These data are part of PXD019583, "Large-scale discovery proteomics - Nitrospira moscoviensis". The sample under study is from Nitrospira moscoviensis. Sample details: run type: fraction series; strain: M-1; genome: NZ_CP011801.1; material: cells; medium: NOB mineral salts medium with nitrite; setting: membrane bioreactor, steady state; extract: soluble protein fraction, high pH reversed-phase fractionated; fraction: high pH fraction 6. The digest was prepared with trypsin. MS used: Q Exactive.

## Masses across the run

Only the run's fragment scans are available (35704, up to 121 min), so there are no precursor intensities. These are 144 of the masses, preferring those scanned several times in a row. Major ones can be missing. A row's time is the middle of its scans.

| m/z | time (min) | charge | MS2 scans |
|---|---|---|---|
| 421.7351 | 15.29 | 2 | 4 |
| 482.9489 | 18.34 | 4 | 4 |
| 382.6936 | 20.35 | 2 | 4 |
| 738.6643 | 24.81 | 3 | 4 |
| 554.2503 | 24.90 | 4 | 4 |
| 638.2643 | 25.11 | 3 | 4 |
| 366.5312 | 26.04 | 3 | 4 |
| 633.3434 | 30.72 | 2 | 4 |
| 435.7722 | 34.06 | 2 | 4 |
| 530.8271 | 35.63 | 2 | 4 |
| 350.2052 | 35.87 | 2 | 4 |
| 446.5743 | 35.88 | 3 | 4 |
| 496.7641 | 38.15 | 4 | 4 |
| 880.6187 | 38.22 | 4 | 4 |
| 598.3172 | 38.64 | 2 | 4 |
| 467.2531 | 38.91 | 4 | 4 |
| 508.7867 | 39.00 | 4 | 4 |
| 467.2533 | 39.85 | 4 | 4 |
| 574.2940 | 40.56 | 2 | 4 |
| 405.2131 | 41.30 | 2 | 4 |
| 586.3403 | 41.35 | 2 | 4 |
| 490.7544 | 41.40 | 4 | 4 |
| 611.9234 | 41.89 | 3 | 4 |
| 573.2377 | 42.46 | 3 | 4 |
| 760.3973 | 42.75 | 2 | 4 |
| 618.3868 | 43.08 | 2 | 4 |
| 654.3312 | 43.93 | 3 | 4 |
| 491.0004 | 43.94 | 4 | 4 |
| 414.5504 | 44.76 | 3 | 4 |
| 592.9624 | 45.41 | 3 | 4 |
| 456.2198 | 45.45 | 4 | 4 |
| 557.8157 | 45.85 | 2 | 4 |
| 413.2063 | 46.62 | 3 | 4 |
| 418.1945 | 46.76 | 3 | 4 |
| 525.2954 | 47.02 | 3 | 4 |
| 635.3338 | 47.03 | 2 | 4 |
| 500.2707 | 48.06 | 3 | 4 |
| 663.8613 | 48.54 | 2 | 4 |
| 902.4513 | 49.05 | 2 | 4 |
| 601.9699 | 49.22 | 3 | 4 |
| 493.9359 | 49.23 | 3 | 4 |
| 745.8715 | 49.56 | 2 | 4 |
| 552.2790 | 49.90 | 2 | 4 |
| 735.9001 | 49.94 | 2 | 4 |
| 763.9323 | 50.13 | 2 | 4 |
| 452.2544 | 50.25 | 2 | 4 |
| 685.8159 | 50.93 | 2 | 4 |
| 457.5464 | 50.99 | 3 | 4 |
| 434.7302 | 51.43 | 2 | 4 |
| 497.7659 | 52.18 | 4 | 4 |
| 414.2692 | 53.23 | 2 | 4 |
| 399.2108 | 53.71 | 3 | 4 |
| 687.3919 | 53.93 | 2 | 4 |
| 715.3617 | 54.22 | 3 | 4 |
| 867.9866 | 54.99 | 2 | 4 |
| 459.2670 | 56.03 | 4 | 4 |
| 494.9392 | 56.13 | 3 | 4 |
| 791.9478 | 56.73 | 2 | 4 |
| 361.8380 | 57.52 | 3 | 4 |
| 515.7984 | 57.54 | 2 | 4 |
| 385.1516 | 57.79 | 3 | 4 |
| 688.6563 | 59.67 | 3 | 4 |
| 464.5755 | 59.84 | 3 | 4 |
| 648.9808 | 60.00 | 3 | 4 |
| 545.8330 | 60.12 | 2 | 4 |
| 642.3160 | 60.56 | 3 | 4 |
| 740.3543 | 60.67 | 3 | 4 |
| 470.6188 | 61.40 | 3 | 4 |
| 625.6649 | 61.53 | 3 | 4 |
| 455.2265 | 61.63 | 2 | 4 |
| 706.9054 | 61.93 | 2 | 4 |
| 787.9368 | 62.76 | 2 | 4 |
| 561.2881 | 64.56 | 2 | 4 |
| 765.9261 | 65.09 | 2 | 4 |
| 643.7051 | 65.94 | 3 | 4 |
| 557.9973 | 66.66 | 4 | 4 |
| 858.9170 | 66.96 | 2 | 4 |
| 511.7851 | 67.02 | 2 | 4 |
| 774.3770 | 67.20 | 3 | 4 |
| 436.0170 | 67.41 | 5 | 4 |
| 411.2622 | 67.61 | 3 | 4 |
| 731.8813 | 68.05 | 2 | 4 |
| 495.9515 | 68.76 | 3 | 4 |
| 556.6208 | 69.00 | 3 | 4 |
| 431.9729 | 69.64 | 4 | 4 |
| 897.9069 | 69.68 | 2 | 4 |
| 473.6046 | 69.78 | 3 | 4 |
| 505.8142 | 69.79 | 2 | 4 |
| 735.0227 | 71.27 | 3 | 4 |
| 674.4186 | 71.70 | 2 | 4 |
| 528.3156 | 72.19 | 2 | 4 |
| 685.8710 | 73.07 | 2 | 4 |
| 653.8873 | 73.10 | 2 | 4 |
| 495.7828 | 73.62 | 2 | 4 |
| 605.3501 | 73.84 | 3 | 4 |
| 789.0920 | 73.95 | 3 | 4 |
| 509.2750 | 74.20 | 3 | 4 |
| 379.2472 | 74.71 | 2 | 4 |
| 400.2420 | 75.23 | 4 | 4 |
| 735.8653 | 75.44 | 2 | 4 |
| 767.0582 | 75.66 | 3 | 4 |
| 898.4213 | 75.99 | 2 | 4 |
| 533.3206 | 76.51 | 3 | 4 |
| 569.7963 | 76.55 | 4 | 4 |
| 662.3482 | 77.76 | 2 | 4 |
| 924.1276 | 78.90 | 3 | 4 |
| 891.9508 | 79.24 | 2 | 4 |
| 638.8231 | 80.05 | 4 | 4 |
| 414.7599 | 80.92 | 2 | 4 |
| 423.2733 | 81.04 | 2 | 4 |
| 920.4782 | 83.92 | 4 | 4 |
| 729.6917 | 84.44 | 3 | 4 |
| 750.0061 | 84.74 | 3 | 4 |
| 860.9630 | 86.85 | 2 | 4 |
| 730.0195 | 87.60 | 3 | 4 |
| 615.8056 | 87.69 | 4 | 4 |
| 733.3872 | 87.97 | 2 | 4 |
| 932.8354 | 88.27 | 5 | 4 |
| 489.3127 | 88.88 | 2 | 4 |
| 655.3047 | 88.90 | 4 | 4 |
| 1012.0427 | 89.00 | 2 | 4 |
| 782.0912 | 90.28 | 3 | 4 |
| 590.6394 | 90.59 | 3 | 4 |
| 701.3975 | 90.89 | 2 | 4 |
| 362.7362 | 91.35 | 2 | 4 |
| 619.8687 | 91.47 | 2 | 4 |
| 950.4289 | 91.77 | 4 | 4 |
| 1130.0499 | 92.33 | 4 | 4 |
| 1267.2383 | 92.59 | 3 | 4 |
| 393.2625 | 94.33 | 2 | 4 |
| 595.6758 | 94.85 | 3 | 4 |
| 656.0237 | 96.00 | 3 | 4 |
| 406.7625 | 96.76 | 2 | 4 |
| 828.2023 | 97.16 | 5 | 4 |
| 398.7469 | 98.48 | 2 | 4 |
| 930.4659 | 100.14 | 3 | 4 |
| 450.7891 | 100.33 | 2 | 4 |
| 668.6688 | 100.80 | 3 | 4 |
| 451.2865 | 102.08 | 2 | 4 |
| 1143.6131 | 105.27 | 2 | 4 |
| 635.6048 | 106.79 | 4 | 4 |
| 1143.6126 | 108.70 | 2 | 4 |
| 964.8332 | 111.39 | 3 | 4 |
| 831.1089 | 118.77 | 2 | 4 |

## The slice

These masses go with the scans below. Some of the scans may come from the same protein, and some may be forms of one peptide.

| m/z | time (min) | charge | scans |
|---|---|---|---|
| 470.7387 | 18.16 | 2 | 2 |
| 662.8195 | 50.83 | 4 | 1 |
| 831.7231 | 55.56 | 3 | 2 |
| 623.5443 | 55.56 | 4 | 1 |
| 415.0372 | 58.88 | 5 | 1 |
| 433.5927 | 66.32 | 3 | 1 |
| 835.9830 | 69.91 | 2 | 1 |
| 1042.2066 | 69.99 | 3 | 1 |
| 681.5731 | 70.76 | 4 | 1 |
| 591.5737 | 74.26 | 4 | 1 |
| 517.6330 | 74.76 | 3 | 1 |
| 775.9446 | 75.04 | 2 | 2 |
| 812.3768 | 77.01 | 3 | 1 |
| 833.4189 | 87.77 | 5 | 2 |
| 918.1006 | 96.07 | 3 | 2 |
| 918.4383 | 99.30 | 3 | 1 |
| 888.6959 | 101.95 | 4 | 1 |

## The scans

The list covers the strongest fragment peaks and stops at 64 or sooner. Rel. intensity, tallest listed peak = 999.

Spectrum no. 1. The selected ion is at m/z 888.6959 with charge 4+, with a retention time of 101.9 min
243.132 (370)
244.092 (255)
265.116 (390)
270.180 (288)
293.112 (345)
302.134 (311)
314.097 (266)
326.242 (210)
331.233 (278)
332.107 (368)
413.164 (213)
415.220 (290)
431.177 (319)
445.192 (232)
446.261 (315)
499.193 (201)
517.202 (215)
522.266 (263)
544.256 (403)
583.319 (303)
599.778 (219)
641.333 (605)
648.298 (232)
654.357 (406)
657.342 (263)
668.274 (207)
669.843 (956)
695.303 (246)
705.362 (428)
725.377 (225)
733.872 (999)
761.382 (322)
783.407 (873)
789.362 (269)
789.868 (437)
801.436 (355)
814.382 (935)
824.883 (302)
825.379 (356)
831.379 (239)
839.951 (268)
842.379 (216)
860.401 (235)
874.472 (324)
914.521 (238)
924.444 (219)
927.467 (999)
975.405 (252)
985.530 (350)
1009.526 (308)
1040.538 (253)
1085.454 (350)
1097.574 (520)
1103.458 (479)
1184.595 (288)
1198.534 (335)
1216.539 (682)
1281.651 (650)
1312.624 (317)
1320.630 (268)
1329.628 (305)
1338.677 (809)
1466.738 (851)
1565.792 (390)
Possible peptides: {"EYYKEFDQLIESDVIIVGAGPSGLIC(cam)AHDLAK via the M+1 peak": "99%"}
Ions assigned: 243.13 int(IE), 244.09 int(DQ), 265.12 a_2, 270.18 int(IVG), 293.11 b_2, 302.13 int(SDV), 314.10 int(ESD-H2O), 326.24 int(VII), 331.23 y_3, 332.11 int(ESD), 415.22 int(SDVI), 431.18 int(ESDV), 445.19 int(IESD), 446.26 y_4, 583.32 y_5, 599.78 b_9-H2O^2, 641.33 y_12^2, 654.36 y_6, 669.84 y_13^2, 695.30 b_5-H2O, 705.36 y_14^2, 733.87 y_15^2, 783.41 y_16^2, 814.38 y_7, 839.95 y_17^2, 842.38 b_6-H2O, 927.47 y_8, 975.41 b_7, 1040.54 y_9, 1085.45 b_8-H2O, 1097.57 y_10, 1103.46 b_8, 1184.60 y_11, 1198.53 b_9-H2O, 1216.54 b_9, 1281.65 y_12, 1329.63 b_10, 1338.68 y_13, 1466.74 y_15, 1565.79 y_16

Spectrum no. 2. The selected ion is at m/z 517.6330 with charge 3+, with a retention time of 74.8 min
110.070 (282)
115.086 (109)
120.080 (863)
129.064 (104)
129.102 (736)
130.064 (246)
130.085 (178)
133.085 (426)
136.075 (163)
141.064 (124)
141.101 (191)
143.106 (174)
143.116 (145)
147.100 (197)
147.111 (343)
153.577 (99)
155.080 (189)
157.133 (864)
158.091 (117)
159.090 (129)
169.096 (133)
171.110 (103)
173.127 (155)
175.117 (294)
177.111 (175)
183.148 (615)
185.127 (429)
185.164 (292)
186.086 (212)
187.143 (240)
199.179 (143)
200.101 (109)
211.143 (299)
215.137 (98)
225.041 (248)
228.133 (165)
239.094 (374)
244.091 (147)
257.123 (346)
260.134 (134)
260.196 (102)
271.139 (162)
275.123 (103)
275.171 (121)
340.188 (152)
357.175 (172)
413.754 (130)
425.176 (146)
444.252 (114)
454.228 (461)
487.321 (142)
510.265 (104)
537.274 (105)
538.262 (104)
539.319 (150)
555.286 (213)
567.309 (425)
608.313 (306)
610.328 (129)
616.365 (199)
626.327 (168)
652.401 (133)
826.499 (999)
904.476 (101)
Possible peptides: {"ALGGAGQAVPIENLLK": "99%"}
Ions assigned: 129.10 y_1-H2O, 130.09 y_1-NH3, 147.11 y_1, 157.13 a_2, 185.13 b_2, 186.09 int(GGA), 187.14 y_3^2, 228.13 int(LGG), 257.12 int(AGQ), 260.20 y_2, 340.19 int(PIE), 357.18 int(IEN), 413.75 y_7^2, 454.23 int(PIEN), 487.32 y_4, 537.27 b_7-H2O, 538.26 b_7-NH3, 555.29 b_7, 567.31 int(PIENL), 608.31 b_8-H2O, 616.37 y_5, 626.33 b_8, 826.50 y_7

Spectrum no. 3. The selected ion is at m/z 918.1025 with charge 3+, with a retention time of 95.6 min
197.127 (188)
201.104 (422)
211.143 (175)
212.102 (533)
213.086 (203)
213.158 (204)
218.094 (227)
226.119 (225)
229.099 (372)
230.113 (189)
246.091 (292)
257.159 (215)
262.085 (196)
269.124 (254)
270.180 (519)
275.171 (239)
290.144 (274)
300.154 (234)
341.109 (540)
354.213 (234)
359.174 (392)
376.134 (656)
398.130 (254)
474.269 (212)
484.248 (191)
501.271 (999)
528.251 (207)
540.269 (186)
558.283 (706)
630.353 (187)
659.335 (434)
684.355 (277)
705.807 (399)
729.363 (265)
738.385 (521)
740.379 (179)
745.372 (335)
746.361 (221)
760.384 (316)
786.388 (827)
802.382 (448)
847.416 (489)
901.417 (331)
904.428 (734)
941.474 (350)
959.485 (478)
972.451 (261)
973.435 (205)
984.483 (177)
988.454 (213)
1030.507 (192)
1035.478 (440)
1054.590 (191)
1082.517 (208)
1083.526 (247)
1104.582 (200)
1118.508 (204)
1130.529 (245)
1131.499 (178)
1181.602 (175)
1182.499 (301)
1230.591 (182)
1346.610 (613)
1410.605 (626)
Possible peptides: {"VGLLDADLYGPNIPMM(ox)MGSTTGPEQK via the M+1 peak": "70%", "VGLLDADLYGPNIPM(ox)MMGSTTGPEQK via the M+1 peak": "15%", "something unlisted": "15%"}
The site of the modification is ambiguous.
Ions assigned for the first candidate: 257.16 y_2-H2O, 269.12 int(GPN), 270.18 b_3, 275.17 y_2, 300.15 int(LDA), 376.13 int(PMM(ox)), 501.27 y_4, 558.28 y_5, 659.34 y_6, 684.36 b_7, 705.81 y_13^2, 760.38 y_7, 847.42 y_8, 904.43 y_9, 1035.48 y_10, 1118.51 y_21-H2O^2, 1346.61 y_13-CH4SO, 1410.61 y_13

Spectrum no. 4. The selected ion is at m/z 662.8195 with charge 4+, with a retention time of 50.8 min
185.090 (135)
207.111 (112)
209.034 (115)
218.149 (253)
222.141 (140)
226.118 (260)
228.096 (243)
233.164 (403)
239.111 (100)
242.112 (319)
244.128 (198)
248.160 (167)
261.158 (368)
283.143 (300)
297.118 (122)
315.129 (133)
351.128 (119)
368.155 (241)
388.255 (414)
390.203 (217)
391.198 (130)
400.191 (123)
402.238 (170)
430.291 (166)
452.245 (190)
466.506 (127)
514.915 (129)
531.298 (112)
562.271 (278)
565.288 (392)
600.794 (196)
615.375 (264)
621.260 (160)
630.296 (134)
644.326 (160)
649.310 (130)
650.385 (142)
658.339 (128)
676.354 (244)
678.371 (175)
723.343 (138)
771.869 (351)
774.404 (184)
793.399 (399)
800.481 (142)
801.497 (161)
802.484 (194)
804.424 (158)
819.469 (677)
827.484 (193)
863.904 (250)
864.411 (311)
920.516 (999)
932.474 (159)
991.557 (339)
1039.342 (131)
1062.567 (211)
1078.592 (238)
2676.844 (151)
Possible peptides: {"RFFNLDQPSPMNKPDEEGDRVR via the M+1 peak": "90%"}
Ions assigned: 283.14 b_4^2, 430.29 y_3, 514.92 y_13^3, 565.29 b_4, 600.79 y_10^2, 649.31 y_11-NH3^2, 678.37 b_5, 723.34 y_12^2, 771.87 y_13^2, 793.40 b_6, 863.90 y_15^2, 864.41 y_15^2 M+1

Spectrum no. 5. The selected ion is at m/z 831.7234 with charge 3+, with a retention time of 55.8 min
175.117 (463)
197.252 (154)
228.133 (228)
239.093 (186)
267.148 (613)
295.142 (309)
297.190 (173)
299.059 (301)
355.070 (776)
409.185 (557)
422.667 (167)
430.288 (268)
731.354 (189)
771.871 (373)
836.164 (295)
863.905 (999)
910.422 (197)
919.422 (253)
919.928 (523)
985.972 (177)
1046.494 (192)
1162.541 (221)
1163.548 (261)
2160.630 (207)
Possible peptides: {"FFNLDQPSPMNKPDEEGDRVR via the M+2 peak": "90%"}
Ions assigned: 175.12 y_1, 228.13 int(NL), 267.15 a_2, 295.14 b_2, 409.19 b_3, 430.29 y_3, 771.87 y_13^2, 863.91 y_15^2, 919.42 y_16-NH3^2, 919.93 y_16-NH3^2 M+1, 1046.49 b_9, 1163.55 y_20-H2O^2

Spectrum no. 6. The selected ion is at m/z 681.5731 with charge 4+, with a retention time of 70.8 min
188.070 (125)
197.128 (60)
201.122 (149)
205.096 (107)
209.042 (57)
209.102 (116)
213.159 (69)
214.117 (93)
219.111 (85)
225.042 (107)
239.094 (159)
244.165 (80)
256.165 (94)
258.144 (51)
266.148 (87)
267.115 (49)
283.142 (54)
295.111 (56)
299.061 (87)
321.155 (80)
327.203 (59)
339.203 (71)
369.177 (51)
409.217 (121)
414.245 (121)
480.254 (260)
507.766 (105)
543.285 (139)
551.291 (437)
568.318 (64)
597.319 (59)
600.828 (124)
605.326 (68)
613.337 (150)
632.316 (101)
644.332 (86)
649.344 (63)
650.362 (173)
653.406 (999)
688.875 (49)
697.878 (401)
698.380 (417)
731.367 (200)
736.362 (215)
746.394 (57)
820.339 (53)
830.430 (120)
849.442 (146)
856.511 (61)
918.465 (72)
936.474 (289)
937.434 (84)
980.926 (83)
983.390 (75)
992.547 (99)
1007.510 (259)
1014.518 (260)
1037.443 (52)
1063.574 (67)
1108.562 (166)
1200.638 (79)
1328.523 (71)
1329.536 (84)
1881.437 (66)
Possible peptides: {"IKDC(cam)DGMYMVDPPHATGALVAAAYR via the M+1 peak": "90%"}
Ions assigned: 214.12 int(AAA), 321.16 y_2-NH3, 339.20 b_3-H2O, 409.22 y_3, 480.25 y_4, 551.29 y_5, 600.83 y_12^2, 649.34 y_13^2, 650.36 y_6, 688.88 y_14-H2O^2, 697.88 y_14^2, 698.38 y_14^2 M+1, 746.39 y_15-H2O^2, 820.34 b_7, 983.39 b_8, 992.55 y_10, 1063.57 y_11, 1200.64 y_12, 1328.52 b_11, 1329.54 b_11 M+1

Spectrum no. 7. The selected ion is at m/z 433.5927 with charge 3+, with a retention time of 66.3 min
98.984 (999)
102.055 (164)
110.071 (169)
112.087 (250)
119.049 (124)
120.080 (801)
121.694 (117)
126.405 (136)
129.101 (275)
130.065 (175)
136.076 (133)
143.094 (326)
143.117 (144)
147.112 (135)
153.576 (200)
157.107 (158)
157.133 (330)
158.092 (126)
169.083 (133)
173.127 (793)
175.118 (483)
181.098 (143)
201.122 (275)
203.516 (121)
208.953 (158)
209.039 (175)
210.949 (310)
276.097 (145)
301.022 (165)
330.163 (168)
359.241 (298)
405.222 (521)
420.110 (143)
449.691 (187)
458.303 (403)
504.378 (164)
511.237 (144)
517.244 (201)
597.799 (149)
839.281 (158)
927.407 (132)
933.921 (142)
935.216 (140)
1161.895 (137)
Possible peptides: {"SLEVTPTIVALR": "90%"}
Ions assigned: 102.06 imm(E), 112.09 imm(R-NH3), 157.11 y_1-H2O, 158.09 y_1-NH3, 173.13 a_2, 175.12 y_1, 201.12 b_2, 330.16 b_3, 359.24 y_3, 458.30 y_4

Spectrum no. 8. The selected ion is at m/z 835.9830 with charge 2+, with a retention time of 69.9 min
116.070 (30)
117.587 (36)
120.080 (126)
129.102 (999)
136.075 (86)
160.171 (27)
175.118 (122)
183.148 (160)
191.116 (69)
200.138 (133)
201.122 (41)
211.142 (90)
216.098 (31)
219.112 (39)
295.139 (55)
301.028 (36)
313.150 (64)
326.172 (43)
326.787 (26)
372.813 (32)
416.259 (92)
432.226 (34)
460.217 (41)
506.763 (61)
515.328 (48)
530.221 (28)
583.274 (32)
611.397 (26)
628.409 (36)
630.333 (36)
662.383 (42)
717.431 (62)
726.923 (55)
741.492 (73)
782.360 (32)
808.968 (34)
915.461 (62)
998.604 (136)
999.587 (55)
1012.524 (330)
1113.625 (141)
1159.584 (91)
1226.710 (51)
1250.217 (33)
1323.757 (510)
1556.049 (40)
Possible peptides: no reliable match
Seems to contain ions of: FAKPLDQELIVGLAR, charge 2, m/z 835.48; its peaks: 175.12 y_1, 219.11 b_2, 416.26 y_4, 515.33 y_5, 998.60 y_9, 1113.63 y_10, 1226.71 y_11, 1323.76 y_12

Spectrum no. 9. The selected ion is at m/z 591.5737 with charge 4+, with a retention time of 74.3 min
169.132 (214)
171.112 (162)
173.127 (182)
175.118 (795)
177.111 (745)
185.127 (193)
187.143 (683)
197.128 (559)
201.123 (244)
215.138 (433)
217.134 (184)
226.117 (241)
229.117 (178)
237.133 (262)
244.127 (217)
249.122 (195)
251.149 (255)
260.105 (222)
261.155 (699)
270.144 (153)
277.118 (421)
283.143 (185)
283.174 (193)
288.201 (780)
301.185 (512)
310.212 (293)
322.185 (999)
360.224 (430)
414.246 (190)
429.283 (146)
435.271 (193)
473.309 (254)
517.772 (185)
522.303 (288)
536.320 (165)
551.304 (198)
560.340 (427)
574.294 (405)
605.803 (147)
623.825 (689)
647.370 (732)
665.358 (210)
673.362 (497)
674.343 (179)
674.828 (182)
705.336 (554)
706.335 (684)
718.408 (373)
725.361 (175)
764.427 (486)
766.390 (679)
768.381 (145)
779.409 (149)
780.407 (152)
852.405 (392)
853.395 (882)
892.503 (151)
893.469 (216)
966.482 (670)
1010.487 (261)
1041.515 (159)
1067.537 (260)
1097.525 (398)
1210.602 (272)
Possible peptides: {"LAHLSPQDREVVEGLASSIVNK via the M+1 peak": "99%"}
Ions assigned: 185.13 b_2, 244.13 y_2-NH3, 261.16 y_2, 322.19 b_3, 360.22 y_3, 435.27 b_4, 473.31 y_4, 522.30 b_5, 560.34 y_5, 574.29 b_10^2, 623.83 b_11^2, 647.37 y_6, 673.36 b_12^2, 718.41 y_7, 766.39 b_14^2, 893.47 b_17-NH3^2

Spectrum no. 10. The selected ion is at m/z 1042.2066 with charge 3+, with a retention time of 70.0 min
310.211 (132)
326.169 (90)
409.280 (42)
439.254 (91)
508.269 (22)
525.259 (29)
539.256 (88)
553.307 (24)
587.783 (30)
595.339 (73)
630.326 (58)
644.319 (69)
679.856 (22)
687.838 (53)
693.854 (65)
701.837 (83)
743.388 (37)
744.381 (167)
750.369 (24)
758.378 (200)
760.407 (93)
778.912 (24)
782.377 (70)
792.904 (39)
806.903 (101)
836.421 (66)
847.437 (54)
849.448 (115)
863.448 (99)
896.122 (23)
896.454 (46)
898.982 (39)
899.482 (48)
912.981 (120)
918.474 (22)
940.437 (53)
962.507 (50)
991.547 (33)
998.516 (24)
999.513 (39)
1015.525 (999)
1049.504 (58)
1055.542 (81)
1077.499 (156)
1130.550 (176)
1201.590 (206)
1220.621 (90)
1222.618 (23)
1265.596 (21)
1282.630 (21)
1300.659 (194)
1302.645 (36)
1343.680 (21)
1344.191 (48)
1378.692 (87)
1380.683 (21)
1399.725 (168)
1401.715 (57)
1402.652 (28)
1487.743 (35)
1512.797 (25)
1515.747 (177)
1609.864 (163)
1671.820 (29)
Possible peptides: {"IPIDPAIRDGGDTGHPIVVADPASPQAAAFR": "99%"}
Ions assigned: 310.21 int(PIV), 326.17 int(PID), 409.28 int(PIVV), 439.25 b_4, 508.27 y_10^2, 553.31 int(PAIRD), 595.34 int(PIVVAD), 743.39 y_7-NH3, 758.38 b_15^2, 760.41 y_7, 806.90 b_16^2, 847.44 y_8, 863.45 b_17^2, 912.98 b_18^2, 918.47 y_9, 962.51 b_19^2, 991.55 b_9, 1015.53 y_10, 1055.54 b_21^2, 1130.55 y_11, 1201.59 y_12, 1220.62 b_12, 1222.62 b_25-H2O^2, 1300.66 y_13, 1343.68 y_27^2, 1344.19 y_27^2 M+1, 1378.69 b_14, 1399.73 y_14, 1487.74 a_15, 1512.80 y_15, 1515.75 b_15, 1609.86 y_16

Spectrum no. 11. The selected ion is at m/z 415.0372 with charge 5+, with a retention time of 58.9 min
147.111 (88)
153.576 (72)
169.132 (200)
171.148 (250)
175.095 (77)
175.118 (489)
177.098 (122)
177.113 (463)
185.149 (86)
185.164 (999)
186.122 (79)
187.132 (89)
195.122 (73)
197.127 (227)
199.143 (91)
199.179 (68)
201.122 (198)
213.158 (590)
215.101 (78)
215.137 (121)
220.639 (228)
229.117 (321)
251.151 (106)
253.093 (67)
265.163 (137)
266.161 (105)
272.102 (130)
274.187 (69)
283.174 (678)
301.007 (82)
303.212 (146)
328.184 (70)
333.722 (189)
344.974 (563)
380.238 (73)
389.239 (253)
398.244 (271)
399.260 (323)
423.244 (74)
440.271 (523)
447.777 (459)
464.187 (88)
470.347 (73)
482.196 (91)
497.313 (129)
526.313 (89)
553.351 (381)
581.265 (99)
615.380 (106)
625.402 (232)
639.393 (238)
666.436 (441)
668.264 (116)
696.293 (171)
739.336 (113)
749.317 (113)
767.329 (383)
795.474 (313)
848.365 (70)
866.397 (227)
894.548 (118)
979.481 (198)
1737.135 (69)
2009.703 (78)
Possible peptides: {"IVVDATGHDAVVVELLHKR": "99%"}
Ions assigned: 171.15 int(VV-CO), 175.12 y_1, 185.16 a_2, 199.14 int(VV), 201.12 int(VE-CO), 213.16 b_2, 215.10 int(VD), 220.64 y_3^2, 229.12 int(VE), 251.15 int(LH), 253.09 int(HD), 266.16 int(HK), 303.21 y_2, 328.18 int(VVE), 333.72 y_5^2, 389.24 y_6-H2O^2, 398.24 y_6^2, 423.24 y_3-NH3, 440.27 y_3, 447.78 y_7^2, 497.31 y_8^2, 553.35 y_4, 666.44 y_5, 795.47 y_6, 894.55 y_7, 979.48 b_10

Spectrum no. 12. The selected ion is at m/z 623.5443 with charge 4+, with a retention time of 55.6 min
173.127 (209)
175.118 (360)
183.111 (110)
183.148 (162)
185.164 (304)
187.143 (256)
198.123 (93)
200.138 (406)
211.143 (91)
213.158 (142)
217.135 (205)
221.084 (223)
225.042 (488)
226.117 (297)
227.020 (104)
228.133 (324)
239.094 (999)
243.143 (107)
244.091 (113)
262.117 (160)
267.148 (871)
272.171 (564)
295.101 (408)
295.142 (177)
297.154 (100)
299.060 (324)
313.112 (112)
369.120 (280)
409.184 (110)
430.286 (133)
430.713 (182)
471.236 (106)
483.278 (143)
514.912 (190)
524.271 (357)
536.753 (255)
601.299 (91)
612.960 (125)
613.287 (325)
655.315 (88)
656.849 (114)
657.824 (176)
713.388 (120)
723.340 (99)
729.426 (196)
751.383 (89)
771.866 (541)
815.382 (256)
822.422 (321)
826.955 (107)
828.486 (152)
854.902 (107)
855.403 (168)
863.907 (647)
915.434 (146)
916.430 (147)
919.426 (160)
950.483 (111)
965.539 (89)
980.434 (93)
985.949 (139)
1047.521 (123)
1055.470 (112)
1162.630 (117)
Possible peptides: {"FFNLDQPSPMNKPDEEGDRVR": "99%"}
Ions assigned: 175.12 y_1, 267.15 a_2, 295.14 b_2, 409.18 b_3, 430.29 y_3, 430.71 y_7^2, 471.24 int(PMNK), 514.91 y_13^3, 536.75 y_9^2, 655.32 int(PSPMNK), 657.82 y_11^2, 723.34 y_12^2, 771.87 y_13^2, 815.38 y_14^2, 854.90 y_15-H2O^2, 855.40 y_15-NH3^2, 863.91 y_15^2, 919.43 y_16-NH3^2, 1055.47 y_9-NH3

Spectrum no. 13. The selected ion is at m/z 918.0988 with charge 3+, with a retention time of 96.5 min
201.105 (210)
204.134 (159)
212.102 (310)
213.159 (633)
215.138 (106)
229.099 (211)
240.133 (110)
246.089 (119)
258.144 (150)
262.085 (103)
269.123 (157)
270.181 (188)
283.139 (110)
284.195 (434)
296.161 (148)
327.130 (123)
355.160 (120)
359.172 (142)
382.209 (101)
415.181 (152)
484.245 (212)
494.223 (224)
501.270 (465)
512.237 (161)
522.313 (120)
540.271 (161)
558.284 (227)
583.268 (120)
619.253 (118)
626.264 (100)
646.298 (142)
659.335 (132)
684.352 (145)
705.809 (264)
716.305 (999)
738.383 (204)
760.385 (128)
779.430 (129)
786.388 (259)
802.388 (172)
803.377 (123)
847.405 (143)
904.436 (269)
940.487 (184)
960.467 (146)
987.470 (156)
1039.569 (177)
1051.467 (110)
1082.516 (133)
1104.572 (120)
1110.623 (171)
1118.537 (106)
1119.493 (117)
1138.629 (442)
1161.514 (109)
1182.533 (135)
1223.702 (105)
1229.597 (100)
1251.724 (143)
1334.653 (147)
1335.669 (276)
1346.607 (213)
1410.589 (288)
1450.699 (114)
Possible peptides: {"VGLLDADLYGPN(deam)IPMMM(ox)GSTTGPEQK": "80%", "VGLLDADLYGPNIPMMM(ox)GSTTGPEQK via the M+1 peak": "10%"}
The extra dalton could be deamidation or an isotope peak.
Ions assigned for the first candidate: 258.14 y_2-NH3, 270.18 b_3, 284.20 int(GLL), 355.16 int(PEQ), 415.18 int(LDAD), 484.25 y_4-NH3, 501.27 y_4, 540.27 y_5-H2O, 558.28 y_5, 659.34 y_6, 684.35 b_7, 705.81 y_13^2, 760.39 y_7, 779.43 b_8-H2O, 847.41 y_8, 904.44 y_9, 987.47 y_10-CH4SO, 1051.47 y_10, 1119.49 y_21-NH3^2, 1182.53 y_11, 1229.60 b_12, 1346.61 y_13-CH4SO, 1410.59 y_13

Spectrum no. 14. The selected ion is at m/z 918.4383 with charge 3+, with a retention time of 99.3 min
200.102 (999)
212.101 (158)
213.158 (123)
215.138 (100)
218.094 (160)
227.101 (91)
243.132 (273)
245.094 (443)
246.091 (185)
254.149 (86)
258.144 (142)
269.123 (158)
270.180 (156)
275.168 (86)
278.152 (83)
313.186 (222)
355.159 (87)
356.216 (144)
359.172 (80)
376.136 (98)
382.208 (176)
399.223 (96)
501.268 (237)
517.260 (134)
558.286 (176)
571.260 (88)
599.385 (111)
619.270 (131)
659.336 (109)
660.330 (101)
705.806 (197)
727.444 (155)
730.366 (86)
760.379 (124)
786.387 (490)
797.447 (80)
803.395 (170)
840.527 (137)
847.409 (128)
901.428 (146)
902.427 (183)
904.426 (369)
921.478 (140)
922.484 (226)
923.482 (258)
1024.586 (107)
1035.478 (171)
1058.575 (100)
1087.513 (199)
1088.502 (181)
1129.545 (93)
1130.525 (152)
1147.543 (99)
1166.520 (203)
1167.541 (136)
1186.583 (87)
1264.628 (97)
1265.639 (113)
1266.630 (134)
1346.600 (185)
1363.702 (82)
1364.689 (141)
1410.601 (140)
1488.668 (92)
Possible peptides: {"VGLLDADLYGPNIPM(ox)MMGSTTGPEQK via the M+2 peak": "85%", "something unlisted": "15%"}
Ions assigned: 258.14 y_2-NH3, 269.12 int(GPN), 270.18 b_3, 275.17 y_2, 355.16 int(PEQ), 376.14 int(PM(ox)M), 382.21 int(GPNI), 399.22 int(GLLD), 501.27 y_4, 558.29 y_5, 659.34 y_6, 705.81 y_13^2, 760.38 y_7, 797.45 b_8, 847.41 y_8, 904.43 y_9, 1035.48 y_10, 1166.52 y_11, 1346.60 y_13-CH4SO, 1410.60 y_13

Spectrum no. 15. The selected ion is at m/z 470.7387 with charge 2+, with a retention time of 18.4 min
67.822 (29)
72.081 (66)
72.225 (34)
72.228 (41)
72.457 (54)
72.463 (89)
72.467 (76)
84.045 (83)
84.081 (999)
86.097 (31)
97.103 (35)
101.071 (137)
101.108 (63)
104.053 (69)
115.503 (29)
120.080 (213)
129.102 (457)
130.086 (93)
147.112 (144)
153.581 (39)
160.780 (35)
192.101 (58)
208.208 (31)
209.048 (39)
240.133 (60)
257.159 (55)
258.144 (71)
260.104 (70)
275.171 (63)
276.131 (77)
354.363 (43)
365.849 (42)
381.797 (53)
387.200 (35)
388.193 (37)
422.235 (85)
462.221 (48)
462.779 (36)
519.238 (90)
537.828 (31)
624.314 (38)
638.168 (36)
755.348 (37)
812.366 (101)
Possible peptides: {"KGMAMFQK": "99%"}
Ions assigned: 84.05 imm(Q-NH3), 84.08 imm(K-NH3), 101.07 imm(Q), 101.11 a_1, 104.05 imm(M), 120.08 imm(F), 129.10 y_1-H2O, 130.09 y_1-NH3, 147.11 y_1, 257.16 y_2-H2O, 258.14 y_2-NH3, 260.10 int(GMA), 275.17 y_2, 388.19 b_4, 422.24 y_3, 462.22 prec-NH3^2, 519.24 b_5, 624.31 y_5, 755.35 y_6, 812.37 y_7

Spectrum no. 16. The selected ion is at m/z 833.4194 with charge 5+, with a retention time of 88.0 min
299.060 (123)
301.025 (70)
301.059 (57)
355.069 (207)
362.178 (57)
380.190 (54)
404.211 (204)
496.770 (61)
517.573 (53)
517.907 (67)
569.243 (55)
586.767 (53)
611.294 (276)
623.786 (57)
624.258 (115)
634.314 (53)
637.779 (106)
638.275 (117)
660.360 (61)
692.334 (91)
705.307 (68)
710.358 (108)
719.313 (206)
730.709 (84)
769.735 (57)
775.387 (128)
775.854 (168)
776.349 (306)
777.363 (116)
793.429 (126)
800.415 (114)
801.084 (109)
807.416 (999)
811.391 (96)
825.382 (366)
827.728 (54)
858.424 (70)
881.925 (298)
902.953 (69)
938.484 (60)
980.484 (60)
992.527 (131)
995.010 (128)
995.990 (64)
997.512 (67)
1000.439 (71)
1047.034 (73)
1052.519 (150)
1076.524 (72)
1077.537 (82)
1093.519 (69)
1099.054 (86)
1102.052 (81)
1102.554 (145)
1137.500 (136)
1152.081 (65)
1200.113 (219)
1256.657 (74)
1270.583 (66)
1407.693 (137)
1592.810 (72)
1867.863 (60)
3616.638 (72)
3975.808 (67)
Possible peptides: {"HELEDYVNHHYLVLPVVDNAGRPWSLDGKPVYC(cam)LR via the M+2 peak": "90%"}
Ions assigned: 362.18 b_3-H2O, 380.19 b_3, 404.21 y_6^2, 496.77 y_8^2, 517.57 b_12^3, 517.91 b_12^3 M+1, 569.24 b_9^2, 611.29 y_4, 624.26 b_5, 637.78 b_10^2, 638.28 b_10^2 M+1, 710.36 y_5, 719.31 b_11^2, 775.85 b_12^2, 776.35 b_12^2 M+1, 800.42 y_21^3, 807.42 y_6, 825.38 b_13^2, 881.93 b_14^2, 992.53 y_8, 995.01 y_17^2, 1000.44 b_8, 1052.52 y_18^2, 1102.05 y_19^2, 1102.55 y_19^2 M+1, 1137.50 b_9, 1200.11 y_21^2, 1256.66 y_22^2

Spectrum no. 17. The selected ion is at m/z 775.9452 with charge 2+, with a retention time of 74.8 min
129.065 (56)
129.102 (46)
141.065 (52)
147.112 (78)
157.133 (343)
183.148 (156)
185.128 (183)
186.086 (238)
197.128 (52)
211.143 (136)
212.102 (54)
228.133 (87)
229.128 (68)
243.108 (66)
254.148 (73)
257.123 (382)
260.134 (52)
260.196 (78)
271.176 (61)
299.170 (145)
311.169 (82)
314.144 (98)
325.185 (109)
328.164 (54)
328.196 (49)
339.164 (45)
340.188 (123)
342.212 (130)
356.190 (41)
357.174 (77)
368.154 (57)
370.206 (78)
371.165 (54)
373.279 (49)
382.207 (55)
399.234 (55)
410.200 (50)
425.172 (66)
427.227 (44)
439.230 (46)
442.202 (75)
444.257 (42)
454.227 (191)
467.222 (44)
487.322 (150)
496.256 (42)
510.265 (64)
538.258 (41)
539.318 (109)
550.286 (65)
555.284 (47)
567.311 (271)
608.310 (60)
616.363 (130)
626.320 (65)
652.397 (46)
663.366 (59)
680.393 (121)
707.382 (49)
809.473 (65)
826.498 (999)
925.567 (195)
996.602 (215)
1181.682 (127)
The same neutral mass as scan 2, in a different charge state and at about the same time. Recurring here: scan 2's b_2, b_7, b_8, y_1, y_2, y_4, y_5 and y_7.
Possible peptides: {"ALGGAGQAVPIENLLK": "99%"}
Ions assigned: 129.07 int(GA), 129.10 y_1-H2O, 147.11 y_1, 157.13 a_2, 183.15 int(PI-CO), 185.13 b_2, 186.09 int(GQ), 197.13 int(VP), 211.14 int(PI), 228.13 int(NL), 243.11 int(GGAG), 257.12 int(AGQ), 260.20 y_2, 271.18 a_4, 299.17 b_4, 314.14 int(GAGQ), 339.16 int(IEN-H2O), 340.19 int(PIE), 342.21 a_5, 356.19 int(GQAV), 357.17 int(IEN), 370.21 b_5, 373.28 y_3, 399.23 a_6, 427.23 b_6, 454.23 int(PIEN), 487.32 y_4, 538.26 b_7-NH3, 555.28 b_7, 567.31 int(PIENL), 608.31 b_8-H2O, 616.36 y_5, 626.32 b_8, 680.39 int(PIENLL), 707.38 b_9-H2O, 809.47 y_7-NH3, 826.50 y_7, 925.57 y_8, 996.60 y_9, 1181.68 y_11

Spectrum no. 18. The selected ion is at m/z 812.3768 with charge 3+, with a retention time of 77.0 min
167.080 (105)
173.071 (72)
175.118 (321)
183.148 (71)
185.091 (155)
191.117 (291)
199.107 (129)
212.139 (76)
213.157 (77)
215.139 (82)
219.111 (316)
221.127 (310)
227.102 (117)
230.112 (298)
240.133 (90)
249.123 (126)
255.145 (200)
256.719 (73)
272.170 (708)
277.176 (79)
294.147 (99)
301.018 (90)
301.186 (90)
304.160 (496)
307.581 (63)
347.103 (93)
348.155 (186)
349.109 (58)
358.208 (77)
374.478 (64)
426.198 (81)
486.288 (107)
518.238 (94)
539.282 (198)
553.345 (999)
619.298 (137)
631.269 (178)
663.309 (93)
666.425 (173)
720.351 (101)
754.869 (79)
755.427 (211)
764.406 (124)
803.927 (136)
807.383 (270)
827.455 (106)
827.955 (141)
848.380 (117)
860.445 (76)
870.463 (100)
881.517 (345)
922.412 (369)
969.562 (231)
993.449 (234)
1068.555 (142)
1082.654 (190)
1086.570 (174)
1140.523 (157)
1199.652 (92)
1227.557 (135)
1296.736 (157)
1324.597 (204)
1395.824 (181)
Possible peptides: unassigned

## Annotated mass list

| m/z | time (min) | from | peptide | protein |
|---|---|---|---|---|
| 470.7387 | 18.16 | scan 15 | KGMAMFQK | mrp |
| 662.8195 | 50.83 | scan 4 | RFFNLDQPSPMNKPDEEGDRVR via the M+1 peak | hemA |
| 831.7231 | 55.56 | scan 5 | FFNLDQPSPMNKPDEEGDRVR via the M+2 peak | hemA |
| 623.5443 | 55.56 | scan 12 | FFNLDQPSPMNKPDEEGDRVR | hemA |
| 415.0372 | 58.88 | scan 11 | IVVDATGHDAVVVELLHKR | thi4 |
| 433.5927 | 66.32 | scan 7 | SLEVTPTIVALR | hemA |
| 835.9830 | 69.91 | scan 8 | unassigned | - |
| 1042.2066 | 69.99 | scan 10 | IPIDPAIRDGGDTGHPIVVADPASPQAAAFR | mrp |
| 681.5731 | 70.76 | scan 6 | IKDC(cam)DGMYMVDPPHATGALVAAAYR via the M+1 peak | thi4 |
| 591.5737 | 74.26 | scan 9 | LAHLSPQDREVVEGLASSIVNK via the M+1 peak | hemA |
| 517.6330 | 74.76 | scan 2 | ALGGAGQAVPIENLLK | mrp |
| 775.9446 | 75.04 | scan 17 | ALGGAGQAVPIENLLK | mrp |
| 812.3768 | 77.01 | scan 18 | unassigned | - |
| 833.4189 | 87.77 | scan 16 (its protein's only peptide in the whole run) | HELEDYVNHHYLVLPVVDNAGRPWSLDGKPVYC(cam)LR via the M+2 peak | Uncharacterized protein (A0A0K2GB04) (rests on one peptide) |
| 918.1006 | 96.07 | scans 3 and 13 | VGLLDADLYGPN(deam)IPMMM(ox)GSTTGPEQK (uncertain) | mrp |
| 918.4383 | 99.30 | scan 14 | VGLLDADLYGPNIPM(ox)MMGSTTGPEQK via the M+2 peak | mrp |
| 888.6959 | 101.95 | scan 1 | EYYKEFDQLIESDVIIVGAGPSGLIC(cam)AHDLAK via the M+1 peak | thi4 |

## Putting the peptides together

- Scans 1, 6 and 11: 3 peptides of Thiamine thiazole synthase (thi4, A0A0K2G8T3). These scans cover residues 21-52, 100-124 and 175-193 of its 266 residues.
- Scans 2, 3, 10, 13, 14, 15 and 17: 4 peptides of Iron-sulfur cluster carrier protein (mrp, A0A0K2GD16). These scans cover residues 55-80, 173-180, 227-257 and 266-281 of its 290 residues.
- Scans 4, 5, 7, 9 and 12: 4 peptides of Glutamyl-tRNA reductase (hemA, A0A0K2GC53). These scans cover residues 339-350, 368-389 and 416-437 of its 460 residues.